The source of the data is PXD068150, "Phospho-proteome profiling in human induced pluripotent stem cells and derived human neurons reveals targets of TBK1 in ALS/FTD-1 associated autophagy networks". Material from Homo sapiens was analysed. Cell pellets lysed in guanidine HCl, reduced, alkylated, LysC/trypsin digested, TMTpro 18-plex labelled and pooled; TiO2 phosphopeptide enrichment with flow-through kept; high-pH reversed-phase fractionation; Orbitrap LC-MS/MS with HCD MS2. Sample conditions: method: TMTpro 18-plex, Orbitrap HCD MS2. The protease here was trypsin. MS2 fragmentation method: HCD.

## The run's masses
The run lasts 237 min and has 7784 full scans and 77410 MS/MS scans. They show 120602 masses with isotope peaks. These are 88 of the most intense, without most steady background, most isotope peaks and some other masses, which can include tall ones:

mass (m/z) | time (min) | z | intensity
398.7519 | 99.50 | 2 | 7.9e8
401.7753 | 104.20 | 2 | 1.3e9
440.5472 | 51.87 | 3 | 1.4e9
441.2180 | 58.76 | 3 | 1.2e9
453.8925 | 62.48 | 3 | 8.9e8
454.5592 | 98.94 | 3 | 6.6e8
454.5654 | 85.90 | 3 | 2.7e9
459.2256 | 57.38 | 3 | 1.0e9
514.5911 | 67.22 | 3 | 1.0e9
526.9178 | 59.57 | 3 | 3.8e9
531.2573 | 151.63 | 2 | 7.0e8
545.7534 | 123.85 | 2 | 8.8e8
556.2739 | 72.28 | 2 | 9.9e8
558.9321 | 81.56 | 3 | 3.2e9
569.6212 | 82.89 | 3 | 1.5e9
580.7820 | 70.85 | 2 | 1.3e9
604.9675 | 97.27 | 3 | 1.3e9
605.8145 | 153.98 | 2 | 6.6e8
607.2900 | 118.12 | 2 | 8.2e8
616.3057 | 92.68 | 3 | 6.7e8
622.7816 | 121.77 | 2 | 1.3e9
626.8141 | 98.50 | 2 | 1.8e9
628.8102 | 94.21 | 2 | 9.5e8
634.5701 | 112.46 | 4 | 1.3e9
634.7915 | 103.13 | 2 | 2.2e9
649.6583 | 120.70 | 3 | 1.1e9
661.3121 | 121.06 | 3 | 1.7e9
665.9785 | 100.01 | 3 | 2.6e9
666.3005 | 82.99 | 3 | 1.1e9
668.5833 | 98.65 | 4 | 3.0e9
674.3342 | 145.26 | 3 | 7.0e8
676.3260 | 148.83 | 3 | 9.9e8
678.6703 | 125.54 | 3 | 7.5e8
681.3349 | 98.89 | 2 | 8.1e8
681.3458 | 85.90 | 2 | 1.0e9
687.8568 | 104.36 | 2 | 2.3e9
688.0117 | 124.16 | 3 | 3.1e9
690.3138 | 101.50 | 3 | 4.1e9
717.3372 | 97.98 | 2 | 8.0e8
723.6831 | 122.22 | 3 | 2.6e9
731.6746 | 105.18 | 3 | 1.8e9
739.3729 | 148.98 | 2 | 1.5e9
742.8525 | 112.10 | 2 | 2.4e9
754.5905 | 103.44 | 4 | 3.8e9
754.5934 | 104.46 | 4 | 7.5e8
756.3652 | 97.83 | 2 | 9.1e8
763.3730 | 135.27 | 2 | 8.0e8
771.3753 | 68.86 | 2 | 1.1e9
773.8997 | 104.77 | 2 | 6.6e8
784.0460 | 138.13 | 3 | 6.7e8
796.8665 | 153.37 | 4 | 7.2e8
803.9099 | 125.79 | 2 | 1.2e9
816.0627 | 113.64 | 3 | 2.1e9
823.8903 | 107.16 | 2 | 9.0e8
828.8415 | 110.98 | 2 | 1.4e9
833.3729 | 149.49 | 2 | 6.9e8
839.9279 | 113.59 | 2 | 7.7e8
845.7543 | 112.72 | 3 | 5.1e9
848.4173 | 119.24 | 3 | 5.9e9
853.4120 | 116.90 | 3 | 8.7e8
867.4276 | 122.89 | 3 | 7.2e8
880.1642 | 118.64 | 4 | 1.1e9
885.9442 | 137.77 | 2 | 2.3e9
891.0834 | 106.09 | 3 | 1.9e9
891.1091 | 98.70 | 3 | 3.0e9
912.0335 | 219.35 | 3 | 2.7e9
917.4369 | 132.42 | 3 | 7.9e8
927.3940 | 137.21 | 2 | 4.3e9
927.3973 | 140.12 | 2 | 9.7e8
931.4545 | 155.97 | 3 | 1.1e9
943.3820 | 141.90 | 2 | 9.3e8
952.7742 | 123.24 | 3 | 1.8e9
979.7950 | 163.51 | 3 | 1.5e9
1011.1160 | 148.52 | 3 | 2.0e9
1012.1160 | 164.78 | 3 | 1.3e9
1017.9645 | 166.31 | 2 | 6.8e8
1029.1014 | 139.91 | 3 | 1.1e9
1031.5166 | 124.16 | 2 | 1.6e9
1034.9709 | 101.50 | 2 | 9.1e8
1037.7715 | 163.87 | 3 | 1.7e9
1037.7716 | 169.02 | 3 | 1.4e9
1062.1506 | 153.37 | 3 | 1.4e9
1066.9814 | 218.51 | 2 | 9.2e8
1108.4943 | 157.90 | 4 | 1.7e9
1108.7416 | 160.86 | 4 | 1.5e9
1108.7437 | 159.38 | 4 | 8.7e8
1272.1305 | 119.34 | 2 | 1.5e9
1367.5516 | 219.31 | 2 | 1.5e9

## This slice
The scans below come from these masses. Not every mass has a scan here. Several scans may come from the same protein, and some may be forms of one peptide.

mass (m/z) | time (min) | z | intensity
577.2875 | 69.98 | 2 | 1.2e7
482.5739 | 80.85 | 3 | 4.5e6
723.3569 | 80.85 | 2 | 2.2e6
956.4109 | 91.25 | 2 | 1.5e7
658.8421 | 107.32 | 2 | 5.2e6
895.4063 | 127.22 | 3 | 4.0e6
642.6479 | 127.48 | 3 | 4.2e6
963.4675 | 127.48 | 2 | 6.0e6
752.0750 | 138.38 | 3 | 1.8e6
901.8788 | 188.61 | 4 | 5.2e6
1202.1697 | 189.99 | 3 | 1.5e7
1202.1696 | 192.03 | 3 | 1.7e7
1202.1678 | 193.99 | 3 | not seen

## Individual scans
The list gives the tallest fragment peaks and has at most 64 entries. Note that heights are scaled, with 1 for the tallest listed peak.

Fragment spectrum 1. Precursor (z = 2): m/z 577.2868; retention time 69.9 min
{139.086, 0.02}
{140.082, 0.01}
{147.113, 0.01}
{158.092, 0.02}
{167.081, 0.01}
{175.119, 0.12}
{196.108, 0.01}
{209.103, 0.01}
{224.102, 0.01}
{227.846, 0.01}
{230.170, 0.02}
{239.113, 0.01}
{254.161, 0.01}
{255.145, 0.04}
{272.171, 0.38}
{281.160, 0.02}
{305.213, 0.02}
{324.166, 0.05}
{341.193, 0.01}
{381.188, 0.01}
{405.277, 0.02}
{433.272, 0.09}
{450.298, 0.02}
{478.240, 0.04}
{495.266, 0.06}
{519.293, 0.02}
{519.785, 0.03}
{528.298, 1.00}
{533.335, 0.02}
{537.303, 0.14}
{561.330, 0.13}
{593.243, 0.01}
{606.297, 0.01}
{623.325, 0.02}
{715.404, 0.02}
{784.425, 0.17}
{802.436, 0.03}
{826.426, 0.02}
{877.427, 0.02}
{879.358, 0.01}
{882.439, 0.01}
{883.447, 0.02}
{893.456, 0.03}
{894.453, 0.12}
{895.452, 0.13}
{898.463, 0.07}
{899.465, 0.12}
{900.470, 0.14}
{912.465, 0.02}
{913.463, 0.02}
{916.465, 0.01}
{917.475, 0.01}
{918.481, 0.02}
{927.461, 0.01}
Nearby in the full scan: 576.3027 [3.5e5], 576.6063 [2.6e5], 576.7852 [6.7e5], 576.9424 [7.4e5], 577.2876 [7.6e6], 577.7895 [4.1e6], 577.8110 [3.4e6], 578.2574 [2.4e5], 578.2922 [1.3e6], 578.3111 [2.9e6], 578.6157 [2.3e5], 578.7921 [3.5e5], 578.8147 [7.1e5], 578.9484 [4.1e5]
Assignment: (tmtpro)-QQPGS(ph)PR
Reliability: 0.99
Protein: Retinoblastoma-like protein 1 (RBL1, P28749)
Assigned peaks: 158.092 (y1-NH3); 175.119 (y1); 254.161 (y2-H2O); 255.145 (y2-NH3); 272.171 (y2); 305.213 (cleaved tag); 341.193 (y3-H3PO4); 405.277 (a1); 433.272 (b1); 495.266 (y5-H3PO4); 528.298 (p-H3PO4 2+); 533.335 (a2); 561.330 (b2); 593.243 (y5); 623.325 (y6-H3PO4); 715.404 (b4); 784.425 (b5-H3PO4)

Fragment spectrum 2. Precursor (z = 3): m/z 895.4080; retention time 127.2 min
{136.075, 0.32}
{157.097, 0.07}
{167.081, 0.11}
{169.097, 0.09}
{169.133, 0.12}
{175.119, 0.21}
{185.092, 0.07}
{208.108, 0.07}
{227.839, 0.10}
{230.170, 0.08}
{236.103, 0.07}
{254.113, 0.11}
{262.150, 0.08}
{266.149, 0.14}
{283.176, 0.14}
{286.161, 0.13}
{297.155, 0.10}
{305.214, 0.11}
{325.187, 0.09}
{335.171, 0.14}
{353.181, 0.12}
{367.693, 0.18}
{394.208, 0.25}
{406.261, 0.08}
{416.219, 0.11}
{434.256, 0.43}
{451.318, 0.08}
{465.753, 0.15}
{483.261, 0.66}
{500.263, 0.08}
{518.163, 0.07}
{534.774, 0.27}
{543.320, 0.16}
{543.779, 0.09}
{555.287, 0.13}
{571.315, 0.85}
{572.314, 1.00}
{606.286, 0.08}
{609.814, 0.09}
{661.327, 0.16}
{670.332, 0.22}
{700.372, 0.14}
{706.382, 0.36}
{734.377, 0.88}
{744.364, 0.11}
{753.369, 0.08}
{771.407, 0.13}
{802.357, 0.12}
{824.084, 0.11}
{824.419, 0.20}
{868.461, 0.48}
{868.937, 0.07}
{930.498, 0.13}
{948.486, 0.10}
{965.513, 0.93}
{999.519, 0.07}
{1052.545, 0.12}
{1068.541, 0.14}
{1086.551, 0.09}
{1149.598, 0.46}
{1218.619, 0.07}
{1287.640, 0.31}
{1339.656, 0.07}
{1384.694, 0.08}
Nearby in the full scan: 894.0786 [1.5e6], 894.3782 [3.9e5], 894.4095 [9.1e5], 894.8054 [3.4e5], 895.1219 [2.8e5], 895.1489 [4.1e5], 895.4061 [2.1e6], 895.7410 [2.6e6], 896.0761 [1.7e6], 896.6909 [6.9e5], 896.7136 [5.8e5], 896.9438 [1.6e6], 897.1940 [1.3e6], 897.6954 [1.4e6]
Assignment: (tmtpro)-EHYPVS(ph)SPSS(ph)PSPPAQPGGVSR
Reliability: 0.60
Other candidates: (tmtpro)-EHYPVSS(ph)PSS(ph)PSPPAQPGGVSR - 0.35
The site of the modification is ambiguous.
Protein: Ankyrin repeat domain-containing protein 17 (ANKRD17, O75179)
Assigned peaks, assuming the first: 136.075 (imm Y); 157.097 (int GV); 167.081 (int SP-H2O); 169.097 (int PA); 175.119 (y1); 185.092 (int SP); 262.150 (y2); 266.149 (int PPA); 286.161 (b2 2+); 297.155 (int PAQ); 305.214 (cleaved tag); 353.181 (int SPPA); 367.693 (b3 2+); 394.208 (int PPAQ); 406.261 (a1); 416.219 (b4 2+); 434.256 (b1); 465.753 (b5 2+); 483.261 (y10 2+); 500.263 (b6-H3PO4 2+); 543.320 (a2); 543.779 (b7-H3PO4 2+); 555.287 (y6-NH3); 571.315 (b2); 572.314 (y6); 609.814 (y13-H3PO4 2+); 700.372 (y7); 706.382 (a3); 734.377 (b3); 771.407 (y8); 868.461 (y9); 930.498 (b5); 948.486 (y10-NH3); 965.513 (y10); 999.519 (b6-H3PO4); 1052.545 (y11); 1086.551 (b7-H3PO4); 1149.598 (y12); 1218.619 (y13-H3PO4)

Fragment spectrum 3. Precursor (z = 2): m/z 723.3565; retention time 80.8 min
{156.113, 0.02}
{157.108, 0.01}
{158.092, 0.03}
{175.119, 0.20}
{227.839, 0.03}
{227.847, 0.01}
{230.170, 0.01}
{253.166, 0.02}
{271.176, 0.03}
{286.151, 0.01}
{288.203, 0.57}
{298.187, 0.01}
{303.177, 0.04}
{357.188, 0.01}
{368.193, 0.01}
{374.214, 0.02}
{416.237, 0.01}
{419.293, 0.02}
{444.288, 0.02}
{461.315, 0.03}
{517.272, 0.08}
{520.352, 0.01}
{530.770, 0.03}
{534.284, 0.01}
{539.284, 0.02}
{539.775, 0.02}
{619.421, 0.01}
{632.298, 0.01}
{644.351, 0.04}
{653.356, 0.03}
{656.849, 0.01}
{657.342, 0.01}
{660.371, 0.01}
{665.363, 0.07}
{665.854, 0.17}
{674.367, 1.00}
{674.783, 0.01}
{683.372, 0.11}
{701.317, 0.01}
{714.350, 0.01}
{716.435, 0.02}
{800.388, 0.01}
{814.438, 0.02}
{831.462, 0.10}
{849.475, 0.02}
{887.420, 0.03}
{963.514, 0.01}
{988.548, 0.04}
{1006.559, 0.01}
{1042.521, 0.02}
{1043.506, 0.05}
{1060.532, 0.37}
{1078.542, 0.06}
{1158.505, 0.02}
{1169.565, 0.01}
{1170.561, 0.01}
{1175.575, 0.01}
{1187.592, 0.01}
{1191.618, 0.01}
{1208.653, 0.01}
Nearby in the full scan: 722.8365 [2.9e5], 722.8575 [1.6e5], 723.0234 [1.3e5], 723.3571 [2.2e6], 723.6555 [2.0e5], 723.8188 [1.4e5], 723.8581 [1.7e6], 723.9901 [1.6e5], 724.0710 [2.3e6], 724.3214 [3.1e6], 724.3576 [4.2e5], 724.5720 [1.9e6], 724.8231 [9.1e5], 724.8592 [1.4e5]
Assignment: (tmtpro)-RSVS(ph)DNDIR
Reliability: 0.95
Protein: Transitional endoplasmic reticulum ATPase (VCP, P55072)
Assigned peaks: 157.108 (y1-H2O); 158.092 (y1-NH3); 175.119 (y1); 271.176 (y2-NH3); 288.203 (y2); 416.237 (b5-H3PO4 2+); 461.315 (b1); 517.272 (y4); 520.352 (a2); 530.770 (b7-H3PO4 2+); 619.421 (a3); 632.298 (y5); 674.367 (p-H3PO4 2+); 701.317 (y6-H3PO4); 714.350 (p-H2O 2+); 716.435 (b4-H3PO4); 800.388 (y7-H3PO4); 831.462 (b5-H3PO4); 887.420 (y8-H3PO4); 1060.532 (b7-H3PO4); 1158.505 (b7)

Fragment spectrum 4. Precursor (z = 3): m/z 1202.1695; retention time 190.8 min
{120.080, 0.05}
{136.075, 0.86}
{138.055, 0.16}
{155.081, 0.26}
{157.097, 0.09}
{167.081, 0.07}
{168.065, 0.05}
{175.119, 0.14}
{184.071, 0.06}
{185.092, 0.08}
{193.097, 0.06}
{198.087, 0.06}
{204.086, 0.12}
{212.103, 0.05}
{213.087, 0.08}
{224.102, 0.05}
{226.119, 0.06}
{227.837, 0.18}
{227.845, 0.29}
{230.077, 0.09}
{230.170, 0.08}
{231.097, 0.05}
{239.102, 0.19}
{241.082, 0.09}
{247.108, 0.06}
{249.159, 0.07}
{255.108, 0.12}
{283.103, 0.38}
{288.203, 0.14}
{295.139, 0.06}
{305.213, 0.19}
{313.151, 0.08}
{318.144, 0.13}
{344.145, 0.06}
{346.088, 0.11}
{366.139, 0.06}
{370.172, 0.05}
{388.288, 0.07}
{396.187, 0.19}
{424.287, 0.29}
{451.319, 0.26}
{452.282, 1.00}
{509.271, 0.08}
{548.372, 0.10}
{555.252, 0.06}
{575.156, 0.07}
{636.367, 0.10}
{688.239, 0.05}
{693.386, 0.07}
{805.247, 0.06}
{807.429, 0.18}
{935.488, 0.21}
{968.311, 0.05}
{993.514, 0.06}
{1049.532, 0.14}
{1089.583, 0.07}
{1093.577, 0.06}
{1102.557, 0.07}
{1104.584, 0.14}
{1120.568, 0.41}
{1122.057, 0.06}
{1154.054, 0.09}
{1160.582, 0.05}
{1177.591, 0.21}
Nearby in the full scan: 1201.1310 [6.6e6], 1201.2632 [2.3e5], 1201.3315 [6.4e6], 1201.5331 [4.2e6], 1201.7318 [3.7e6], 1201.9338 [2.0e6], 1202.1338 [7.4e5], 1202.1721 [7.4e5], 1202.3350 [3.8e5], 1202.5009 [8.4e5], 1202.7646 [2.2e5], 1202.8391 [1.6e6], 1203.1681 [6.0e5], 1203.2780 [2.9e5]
Assignment: (tmtpro)-FPSGNQGGAGPSQGSGGGTGGS(ph)VYTEDNDDDLYG
Reliability: 0.25
Other candidates: (tmtpro)-FPSGNQGGAGPS(ph)QGSGGGTGGSVYTEDNDDDLYG - 0.20; (tmtpro)-FPSGNQGGAGPSQGS(ph)GGGTGGSVYTEDNDDDLYG - 0.15; (tmtpro)-FPSGNQGGAGPSQGSGGGT(ph)GGSVYTEDNDDDLYG - 0.10; other - 0.30
The site of the modification is ambiguous.
Protein: Transitional endoplasmic reticulum ATPase (VCP, P55072), if the peptide is right
Assigned peaks, assuming the first: 120.080 (imm F); 136.075 (imm Y); 155.081 (int GP); 157.097 (int PS-CO); 167.081 (int PS-H2O); 185.092 (int PS); 213.087 (int TE-H2O); 226.119 (int AGP); 230.077 (int DN); 231.097 (int TE); 239.102 (y2); 295.139 (int PSQ-H2O); 305.213 (cleaved tag); 313.151 (int PSQ); 344.145 (int DDL); 346.088 (int DDD); 370.172 (int GPSQ); 424.287 (a1); 452.282 (b1); 636.367 (b3); 693.386 (b4); 807.429 (b5); 935.488 (b6); 1049.532 (b8); 1102.557 (b9-H2O); 1120.568 (b9); 1177.591 (b10)

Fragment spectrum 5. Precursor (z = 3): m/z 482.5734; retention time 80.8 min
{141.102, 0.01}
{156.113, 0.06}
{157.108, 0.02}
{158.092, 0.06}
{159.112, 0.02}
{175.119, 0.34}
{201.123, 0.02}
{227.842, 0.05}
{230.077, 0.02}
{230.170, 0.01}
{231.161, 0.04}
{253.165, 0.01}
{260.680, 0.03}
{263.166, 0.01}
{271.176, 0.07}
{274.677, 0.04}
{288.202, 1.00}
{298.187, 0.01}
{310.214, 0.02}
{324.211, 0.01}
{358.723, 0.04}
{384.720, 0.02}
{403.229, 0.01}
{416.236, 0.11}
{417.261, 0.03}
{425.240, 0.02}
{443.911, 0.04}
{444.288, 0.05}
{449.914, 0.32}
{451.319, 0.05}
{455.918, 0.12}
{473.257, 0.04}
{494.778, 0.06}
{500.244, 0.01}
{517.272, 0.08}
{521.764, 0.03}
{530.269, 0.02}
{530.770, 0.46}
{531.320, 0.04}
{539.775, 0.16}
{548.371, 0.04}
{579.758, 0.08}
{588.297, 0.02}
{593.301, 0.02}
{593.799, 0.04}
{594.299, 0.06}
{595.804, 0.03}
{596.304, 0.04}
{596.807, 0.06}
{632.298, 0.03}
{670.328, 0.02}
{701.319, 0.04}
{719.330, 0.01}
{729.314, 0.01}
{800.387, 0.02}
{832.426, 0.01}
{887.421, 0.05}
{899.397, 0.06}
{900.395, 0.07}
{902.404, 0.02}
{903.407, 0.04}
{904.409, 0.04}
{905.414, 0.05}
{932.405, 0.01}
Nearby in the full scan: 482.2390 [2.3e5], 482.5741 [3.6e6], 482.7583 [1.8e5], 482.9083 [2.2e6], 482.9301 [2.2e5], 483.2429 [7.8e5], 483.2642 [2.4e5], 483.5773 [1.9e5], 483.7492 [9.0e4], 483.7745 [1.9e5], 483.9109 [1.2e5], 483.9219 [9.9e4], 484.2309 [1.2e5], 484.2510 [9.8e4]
Same neutral mass as scan 3, at another charge and at about the same time. The peaks in common include that scan's y1, y2, y4 and y5.
Assignment: (tmtpro)-RSVS(ph)DNDIR
Reliability: 0.99
Protein: Transitional endoplasmic reticulum ATPase (VCP, P55072)
Assigned peaks: 157.108 (y1-H2O); 158.092 (y1-NH3); 175.119 (y1); 230.077 (int DN); 231.161 (b1 2+); 271.176 (y2-NH3); 274.677 (b2 2+); 288.202 (y2); 324.211 (b3 2+); 358.723 (b4-H3PO4 2+); 403.229 (y3); 416.236 (b5-H3PO4 2+); 449.914 (p-H3PO4 3+); 473.257 (b6-H3PO4 2+); 500.244 (y4-NH3); 517.272 (y4); 530.770 (b7-H3PO4 2+); 531.320 (b2-NH3); 579.758 (b7 2+); 632.298 (y5); 701.319 (y6-H3PO4); 800.387 (y7-H3PO4); 887.421 (y8-H3PO4)

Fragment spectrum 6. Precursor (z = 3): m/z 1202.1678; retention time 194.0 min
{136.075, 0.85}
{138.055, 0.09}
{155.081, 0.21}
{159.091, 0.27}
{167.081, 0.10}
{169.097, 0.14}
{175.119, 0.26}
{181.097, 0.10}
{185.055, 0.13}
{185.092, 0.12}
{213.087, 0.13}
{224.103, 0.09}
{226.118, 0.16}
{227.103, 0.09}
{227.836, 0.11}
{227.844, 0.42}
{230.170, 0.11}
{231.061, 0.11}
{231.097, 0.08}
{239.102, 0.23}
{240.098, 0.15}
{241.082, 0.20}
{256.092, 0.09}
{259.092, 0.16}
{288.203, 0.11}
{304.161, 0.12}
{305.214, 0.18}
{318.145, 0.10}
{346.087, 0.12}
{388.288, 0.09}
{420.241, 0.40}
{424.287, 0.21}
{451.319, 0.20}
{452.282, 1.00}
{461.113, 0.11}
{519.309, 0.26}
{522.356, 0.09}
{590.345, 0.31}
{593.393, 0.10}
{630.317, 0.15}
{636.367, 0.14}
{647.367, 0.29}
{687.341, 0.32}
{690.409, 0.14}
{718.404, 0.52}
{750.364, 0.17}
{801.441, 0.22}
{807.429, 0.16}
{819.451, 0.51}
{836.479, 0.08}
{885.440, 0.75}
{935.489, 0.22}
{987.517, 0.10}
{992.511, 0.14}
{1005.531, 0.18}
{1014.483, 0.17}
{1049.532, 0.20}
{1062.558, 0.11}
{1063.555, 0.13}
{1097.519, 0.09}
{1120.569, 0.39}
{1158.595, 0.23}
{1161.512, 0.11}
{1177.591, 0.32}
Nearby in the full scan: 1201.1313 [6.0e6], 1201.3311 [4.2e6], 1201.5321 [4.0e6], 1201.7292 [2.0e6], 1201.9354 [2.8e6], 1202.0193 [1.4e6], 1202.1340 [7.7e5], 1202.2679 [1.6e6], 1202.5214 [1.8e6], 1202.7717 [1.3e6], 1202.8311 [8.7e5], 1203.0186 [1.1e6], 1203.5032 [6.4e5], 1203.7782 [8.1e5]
Assignment: (tmtpro)-FPSGNQGGAGPSQGSGGGTGGS(ph)VYTEDNDDDLYG
Reliability: 0.25
Other candidates: (tmtpro)-FPSGNQGGAGPS(ph)QGSGGGTGGSVYTEDNDDDLYG - 0.20; (tmtpro)-FPSGNQGGAGPSQGS(ph)GGGTGGSVYTEDNDDDLYG - 0.15; (tmtpro)-FPSGNQGGAGPSQGSGGGT(ph)GGSVYTEDNDDDLYG - 0.10; other - 0.30
The site of the modification is ambiguous.
Protein: Transitional endoplasmic reticulum ATPase (VCP, P55072), if the peptide is right
Assigned peaks, assuming the first: 136.075 (imm Y); 226.118 (int AGP); 239.102 (y2); 305.214 (cleaved tag); 346.087 (int DDD); 424.287 (a1); 452.282 (b1); 636.367 (b3); 807.429 (b5); 935.489 (b6); 992.511 (b7); 1049.532 (b8); 1120.569 (b9); 1177.591 (b10)

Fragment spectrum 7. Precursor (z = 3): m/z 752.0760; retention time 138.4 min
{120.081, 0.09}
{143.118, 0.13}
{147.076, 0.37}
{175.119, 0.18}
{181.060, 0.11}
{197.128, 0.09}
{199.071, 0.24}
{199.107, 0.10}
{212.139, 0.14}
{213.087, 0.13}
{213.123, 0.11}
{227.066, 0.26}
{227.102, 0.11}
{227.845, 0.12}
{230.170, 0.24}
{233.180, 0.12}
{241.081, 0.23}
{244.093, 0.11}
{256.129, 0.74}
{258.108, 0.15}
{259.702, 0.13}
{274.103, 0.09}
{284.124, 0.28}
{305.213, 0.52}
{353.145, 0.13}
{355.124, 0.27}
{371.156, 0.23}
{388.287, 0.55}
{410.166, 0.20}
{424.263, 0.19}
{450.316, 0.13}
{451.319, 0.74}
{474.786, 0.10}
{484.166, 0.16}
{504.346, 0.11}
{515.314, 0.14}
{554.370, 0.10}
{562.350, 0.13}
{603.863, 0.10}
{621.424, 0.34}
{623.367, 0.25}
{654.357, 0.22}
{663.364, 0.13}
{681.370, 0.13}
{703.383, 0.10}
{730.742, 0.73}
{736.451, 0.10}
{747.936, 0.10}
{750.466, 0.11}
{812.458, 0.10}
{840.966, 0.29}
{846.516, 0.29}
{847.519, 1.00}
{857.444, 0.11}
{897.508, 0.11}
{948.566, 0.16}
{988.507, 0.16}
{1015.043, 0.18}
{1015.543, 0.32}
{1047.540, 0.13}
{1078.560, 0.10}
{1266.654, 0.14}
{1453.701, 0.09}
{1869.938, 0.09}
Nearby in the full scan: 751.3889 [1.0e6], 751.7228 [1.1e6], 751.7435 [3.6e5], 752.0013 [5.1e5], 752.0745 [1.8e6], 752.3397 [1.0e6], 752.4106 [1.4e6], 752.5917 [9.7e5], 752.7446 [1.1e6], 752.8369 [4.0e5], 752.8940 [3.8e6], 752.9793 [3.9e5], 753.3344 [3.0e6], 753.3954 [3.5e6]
Assignment: no reliable match

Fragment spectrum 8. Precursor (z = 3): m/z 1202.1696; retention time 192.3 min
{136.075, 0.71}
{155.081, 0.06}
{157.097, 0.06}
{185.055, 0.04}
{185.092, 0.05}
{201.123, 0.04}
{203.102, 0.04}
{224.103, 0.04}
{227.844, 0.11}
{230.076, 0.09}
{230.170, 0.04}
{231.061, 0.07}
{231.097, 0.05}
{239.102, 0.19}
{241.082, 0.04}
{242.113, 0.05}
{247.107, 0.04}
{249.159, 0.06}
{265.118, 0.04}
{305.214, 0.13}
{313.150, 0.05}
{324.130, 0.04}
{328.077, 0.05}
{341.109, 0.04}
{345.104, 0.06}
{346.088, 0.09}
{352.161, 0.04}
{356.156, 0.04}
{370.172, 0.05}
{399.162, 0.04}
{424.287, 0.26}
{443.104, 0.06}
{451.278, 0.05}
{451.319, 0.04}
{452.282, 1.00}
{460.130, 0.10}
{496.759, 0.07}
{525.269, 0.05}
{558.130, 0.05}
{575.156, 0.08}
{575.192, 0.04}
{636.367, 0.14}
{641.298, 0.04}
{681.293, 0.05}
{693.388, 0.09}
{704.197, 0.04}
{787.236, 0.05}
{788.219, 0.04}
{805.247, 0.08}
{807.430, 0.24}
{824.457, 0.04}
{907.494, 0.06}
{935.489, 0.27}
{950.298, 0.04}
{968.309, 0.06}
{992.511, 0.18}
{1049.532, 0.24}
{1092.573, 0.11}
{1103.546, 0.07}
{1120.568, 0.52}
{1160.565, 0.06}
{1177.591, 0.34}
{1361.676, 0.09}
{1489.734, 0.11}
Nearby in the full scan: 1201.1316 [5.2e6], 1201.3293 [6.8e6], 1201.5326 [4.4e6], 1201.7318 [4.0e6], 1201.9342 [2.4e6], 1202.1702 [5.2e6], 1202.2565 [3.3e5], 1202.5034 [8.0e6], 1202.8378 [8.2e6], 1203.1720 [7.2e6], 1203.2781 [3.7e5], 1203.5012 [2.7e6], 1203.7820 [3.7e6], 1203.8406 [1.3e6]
Assignment: (tmtpro)-FPSGNQGGAGPSQGSGGGTGGS(ph)VYTEDNDDDLYG
Reliability: 0.35
Other candidates: (tmtpro)-FPSGNQGGAGPSQGS(ph)GGGTGGSVYTEDNDDDLYG - 0.20; (tmtpro)-FPSGNQGGAGPSQGSGGGT(ph)GGSVYTEDNDDDLYG - 0.15; (tmtpro)-FPSGNQGGAGPSQGSGGGTGGSVYT(ph)EDNDDDLYG - 0.15; other - 0.15
The site of the modification is ambiguous.
Protein: Transitional endoplasmic reticulum ATPase (VCP, P55072)
Assigned peaks, assuming the first: 136.075 (imm Y); 155.081 (int GP); 157.097 (int PS-CO); 185.092 (int PS); 203.102 (int TE-CO); 224.103 (int PSG-H2O); 230.076 (int DN); 231.061 (int DD); 231.097 (int TE); 239.102 (y2); 242.113 (int PSG); 247.107 (int YT-H2O); 265.118 (int YT); 305.214 (cleaved tag); 313.150 (int PSQ); 345.104 (int DND); 346.088 (int DDD); 356.156 (int PSGN); 370.172 (int GPSQ); 424.287 (a1); 452.282 (b1); 460.130 (int DNDD); 636.367 (b3); 693.388 (b4); 807.430 (b5); 907.494 (a6); 935.489 (b6); 992.511 (b7); 1049.532 (b8); 1092.573 (a9); 1103.546 (b9-NH3); 1120.568 (b9); 1160.565 (b10-NH3); 1177.591 (b10); 1361.676 (b12); 1489.734 (b13)

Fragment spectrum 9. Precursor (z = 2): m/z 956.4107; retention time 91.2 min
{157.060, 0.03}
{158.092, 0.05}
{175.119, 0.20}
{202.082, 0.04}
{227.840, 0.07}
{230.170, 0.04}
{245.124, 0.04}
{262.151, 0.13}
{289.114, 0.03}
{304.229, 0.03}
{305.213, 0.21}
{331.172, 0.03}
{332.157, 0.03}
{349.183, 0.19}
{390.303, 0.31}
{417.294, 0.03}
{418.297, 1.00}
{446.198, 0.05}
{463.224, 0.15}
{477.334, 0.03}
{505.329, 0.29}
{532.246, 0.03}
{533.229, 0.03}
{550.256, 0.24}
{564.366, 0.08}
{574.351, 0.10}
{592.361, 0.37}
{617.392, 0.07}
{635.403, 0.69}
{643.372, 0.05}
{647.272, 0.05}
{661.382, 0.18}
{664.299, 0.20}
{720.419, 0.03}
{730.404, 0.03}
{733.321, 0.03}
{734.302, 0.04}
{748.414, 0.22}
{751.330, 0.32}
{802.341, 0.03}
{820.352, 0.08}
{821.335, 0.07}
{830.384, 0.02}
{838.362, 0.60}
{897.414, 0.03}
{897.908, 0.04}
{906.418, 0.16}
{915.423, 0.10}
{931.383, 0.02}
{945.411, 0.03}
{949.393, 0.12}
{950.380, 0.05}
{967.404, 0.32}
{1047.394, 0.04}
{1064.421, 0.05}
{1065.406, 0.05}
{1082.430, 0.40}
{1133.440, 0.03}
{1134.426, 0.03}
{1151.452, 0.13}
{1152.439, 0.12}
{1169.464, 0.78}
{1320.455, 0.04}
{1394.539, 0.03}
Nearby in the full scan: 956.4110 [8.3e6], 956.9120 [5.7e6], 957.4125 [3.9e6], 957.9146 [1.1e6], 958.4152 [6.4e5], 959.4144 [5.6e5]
Assignment: (tmtpro)-ISSC(triox)SDESSNSNSSR
Reliability: 0.90
Protein: Ankyrin repeat domain-containing protein 17 (ANKRD17, O75179)
Assigned peaks: 158.092 (y1-NH3); 175.119 (y1); 202.082 (int SN); 245.124 (y2-NH3); 262.151 (y2); 289.114 (int SSN); 305.213 (cleaved tag); 331.172 (y3-H2O); 332.157 (y3-NH3); 349.183 (y3); 390.303 (a1); 418.297 (b1); 446.198 (y4-NH3); 463.224 (y4); 477.334 (a2); 505.329 (b2); 532.246 (y5-H2O); 533.229 (y5-NH3); 550.256 (y5); 564.366 (a3); 574.351 (b3-H2O); 592.361 (b3); 647.272 (y6-NH3); 664.299 (y6); 733.321 (y7-H2O); 734.302 (y7-NH3); 751.330 (y7); 820.352 (y8-H2O); 821.335 (y8-NH3); 830.384 (b5); 838.362 (y8); 945.411 (b6); 949.393 (y9-H2O); 950.380 (y9-NH3); 967.404 (y9); 1064.421 (y10-H2O); 1065.406 (y10-NH3); 1082.430 (y10); 1151.452 (y11-H2O); 1152.439 (y11-NH3); 1169.464 (y11); 1320.455 (y12)

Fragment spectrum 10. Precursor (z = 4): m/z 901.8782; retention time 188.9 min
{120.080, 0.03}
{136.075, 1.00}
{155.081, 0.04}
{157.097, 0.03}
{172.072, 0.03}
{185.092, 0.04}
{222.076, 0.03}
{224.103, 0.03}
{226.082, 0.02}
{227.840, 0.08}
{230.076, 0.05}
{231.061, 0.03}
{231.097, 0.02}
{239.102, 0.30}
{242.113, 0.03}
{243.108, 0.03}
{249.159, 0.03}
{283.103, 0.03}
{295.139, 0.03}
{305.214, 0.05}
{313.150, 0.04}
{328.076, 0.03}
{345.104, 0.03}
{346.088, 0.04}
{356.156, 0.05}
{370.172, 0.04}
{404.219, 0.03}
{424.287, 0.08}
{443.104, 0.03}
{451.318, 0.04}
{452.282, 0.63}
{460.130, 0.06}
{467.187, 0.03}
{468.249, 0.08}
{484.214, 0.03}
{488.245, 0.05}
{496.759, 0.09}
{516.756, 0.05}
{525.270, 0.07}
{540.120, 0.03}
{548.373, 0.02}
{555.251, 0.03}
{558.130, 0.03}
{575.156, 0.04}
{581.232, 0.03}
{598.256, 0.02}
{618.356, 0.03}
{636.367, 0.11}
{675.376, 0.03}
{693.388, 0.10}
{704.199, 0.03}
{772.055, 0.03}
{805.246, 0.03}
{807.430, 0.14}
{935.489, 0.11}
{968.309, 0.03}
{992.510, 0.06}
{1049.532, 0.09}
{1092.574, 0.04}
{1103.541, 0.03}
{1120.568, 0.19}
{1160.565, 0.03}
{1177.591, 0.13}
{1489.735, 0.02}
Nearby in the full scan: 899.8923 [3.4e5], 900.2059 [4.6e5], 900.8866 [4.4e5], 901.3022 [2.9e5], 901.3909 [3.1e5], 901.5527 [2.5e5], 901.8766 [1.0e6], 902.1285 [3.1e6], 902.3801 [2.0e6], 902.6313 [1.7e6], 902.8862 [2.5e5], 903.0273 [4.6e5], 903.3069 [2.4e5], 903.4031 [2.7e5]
Assignment: (tmtpro)-FPSGNQGGAGPSQGSGGGTGGS(ph)VYTEDNDDDLYG
Reliability: 0.30
Other candidates: (tmtpro)-FPSGNQGGAGPSQGS(ph)GGGTGGSVYTEDNDDDLYG - 0.25; (tmtpro)-FPSGNQGGAGPSQGSGGGT(ph)GGSVYTEDNDDDLYG - 0.15; (tmtpro)-FPSGNQGGAGPSQGSGGGTGGSVYT(ph)EDNDDDLYG - 0.10; other - 0.20
The site of the modification is ambiguous.
Protein: Transitional endoplasmic reticulum ATPase (VCP, P55072), if the peptide is right
Assigned peaks, assuming the first: 120.080 (imm F); 136.075 (imm Y); 155.081 (int GP); 157.097 (int PS-CO); 172.072 (int GN); 185.092 (int PS); 224.103 (int PSG-H2O); 230.076 (int DN); 231.061 (int DD); 231.097 (int TE); 239.102 (y2); 242.113 (int PSG); 243.108 (int NQ); 295.139 (int PSQ-H2O); 305.214 (cleaved tag); 313.150 (int PSQ); 345.104 (int DND); 346.088 (int DDD); 356.156 (int PSGN); 370.172 (int GPSQ); 424.287 (a1); 452.282 (b1); 460.130 (int DNDD); 484.214 (int PSGNQ); 618.356 (b3-H2O); 636.367 (b3); 675.376 (b4-H2O); 693.388 (b4); 807.430 (b5); 935.489 (b6); 992.510 (b7); 1049.532 (b8); 1092.574 (a9); 1103.541 (b9-NH3); 1120.568 (b9); 1160.565 (b10-NH3); 1177.591 (b10); 1489.735 (b13)

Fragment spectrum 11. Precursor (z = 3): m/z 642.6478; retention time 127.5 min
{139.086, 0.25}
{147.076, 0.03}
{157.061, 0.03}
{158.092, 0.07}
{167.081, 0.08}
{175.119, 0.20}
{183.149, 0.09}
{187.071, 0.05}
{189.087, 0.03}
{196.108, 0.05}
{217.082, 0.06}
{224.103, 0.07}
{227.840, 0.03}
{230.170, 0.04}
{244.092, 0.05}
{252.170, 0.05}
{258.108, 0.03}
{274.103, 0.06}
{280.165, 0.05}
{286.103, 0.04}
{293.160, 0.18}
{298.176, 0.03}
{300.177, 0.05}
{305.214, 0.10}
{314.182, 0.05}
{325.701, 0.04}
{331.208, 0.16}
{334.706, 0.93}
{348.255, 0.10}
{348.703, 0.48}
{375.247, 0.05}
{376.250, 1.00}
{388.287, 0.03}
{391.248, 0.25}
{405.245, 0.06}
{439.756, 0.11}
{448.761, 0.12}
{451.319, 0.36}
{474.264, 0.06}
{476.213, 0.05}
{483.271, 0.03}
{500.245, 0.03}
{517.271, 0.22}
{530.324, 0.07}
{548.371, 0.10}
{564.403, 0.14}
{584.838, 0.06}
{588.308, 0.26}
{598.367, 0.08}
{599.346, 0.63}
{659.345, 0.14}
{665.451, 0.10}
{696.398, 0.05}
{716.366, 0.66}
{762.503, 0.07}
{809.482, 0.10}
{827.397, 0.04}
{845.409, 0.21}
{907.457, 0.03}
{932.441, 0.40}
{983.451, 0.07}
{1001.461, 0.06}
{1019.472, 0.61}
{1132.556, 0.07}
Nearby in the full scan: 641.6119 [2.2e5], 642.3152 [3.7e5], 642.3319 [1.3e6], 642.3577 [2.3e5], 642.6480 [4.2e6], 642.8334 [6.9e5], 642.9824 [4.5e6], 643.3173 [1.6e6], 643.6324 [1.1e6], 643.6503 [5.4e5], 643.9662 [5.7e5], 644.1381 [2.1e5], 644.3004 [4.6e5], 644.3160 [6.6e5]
Assignment: (tmtpro)-APGS(ph)PLSSEGAAGEGVR
Reliability: 0.99
Protein: CapZ-interacting protein (RCSD1, Q6JBY9)
Assigned peaks: 158.092 (y1-NH3); 175.119 (y1); 187.071 (int EG); 189.087 (int SE-CO); 217.082 (int SE); 244.092 (int GEG); 258.108 (int EGA); 274.103 (int SEG); 280.165 (int PLS-H2O); 298.176 (int PLS); 305.214 (cleaved tag); 314.182 (y3-NH3); 331.208 (y3); 348.255 (a1); 376.250 (b1); 500.245 (y5-NH3); 517.271 (y5); 530.324 (b3); 588.308 (y6); 599.346 (b4-H3PO4); 659.345 (y7); 696.398 (b5-H3PO4); 716.366 (y8); 809.482 (b6-H3PO4); 827.397 (y9-H2O); 845.409 (y9); 907.457 (b6); 932.441 (y10); 1001.461 (y11-H2O); 1019.472 (y11); 1132.556 (y12)

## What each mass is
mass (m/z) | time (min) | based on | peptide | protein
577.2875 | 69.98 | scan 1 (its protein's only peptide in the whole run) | (tmtpro)-QQPGS(ph)PR | RBL1 (rests on one peptide)
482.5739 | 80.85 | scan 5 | (tmtpro)-RSVS(ph)DNDIR | VCP
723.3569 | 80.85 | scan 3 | (tmtpro)-RSVS(ph)DNDIR | VCP
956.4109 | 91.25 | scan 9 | (tmtpro)-ISSC(triox)SDESSNSNSSR | ANKRD17
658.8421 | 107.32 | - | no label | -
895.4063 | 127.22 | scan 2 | (tmtpro)-EHYPVS(ph)SPSS(ph)PSPPAQPGGVSR (site uncertain) | ANKRD17
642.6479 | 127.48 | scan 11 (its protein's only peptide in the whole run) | (tmtpro)-APGS(ph)PLSSEGAAGEGVR | RCSD1 (rests on one peptide)
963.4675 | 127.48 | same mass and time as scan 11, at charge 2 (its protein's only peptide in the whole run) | (tmtpro)-APGS(ph)PLSSEGAAGEGVR | RCSD1 (rests on one peptide)
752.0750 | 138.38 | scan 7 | no label | -
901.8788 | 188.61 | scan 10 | (tmtpro)-FPSGNQGGAGPSQGSGGGTGGS(ph)VYTEDNDDDLYG (only a guess) | VCP, if the peptide is right
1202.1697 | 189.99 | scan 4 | (tmtpro)-FPSGNQGGAGPSQGSGGGTGGS(ph)VYTEDNDDDLYG (only a guess) | VCP, if the peptide is right
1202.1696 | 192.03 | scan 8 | (tmtpro)-FPSGNQGGAGPSQGSGGGTGGS(ph)VYTEDNDDDLYG (site uncertain) | VCP
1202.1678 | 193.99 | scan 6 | (tmtpro)-FPSGNQGGAGPSQGSGGGTGGS(ph)VYTEDNDDDLYG (only a guess) | VCP, if the peptide is right

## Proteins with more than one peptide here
- Scans 2 and 9: 2 peptides of Ankyrin repeat domain-containing protein 17 (ANKRD17, O75179). These scans cover residues 1619-1633 and 2036-2057 of its 2603 residues.
- Scans 3, 5 and 8: 2 peptides of Transitional endoplasmic reticulum ATPase (VCP, P55072). These scans cover residues 745-753 and 773-806 of its 806 residues. Scans 4, 6 and 10 may belong here too.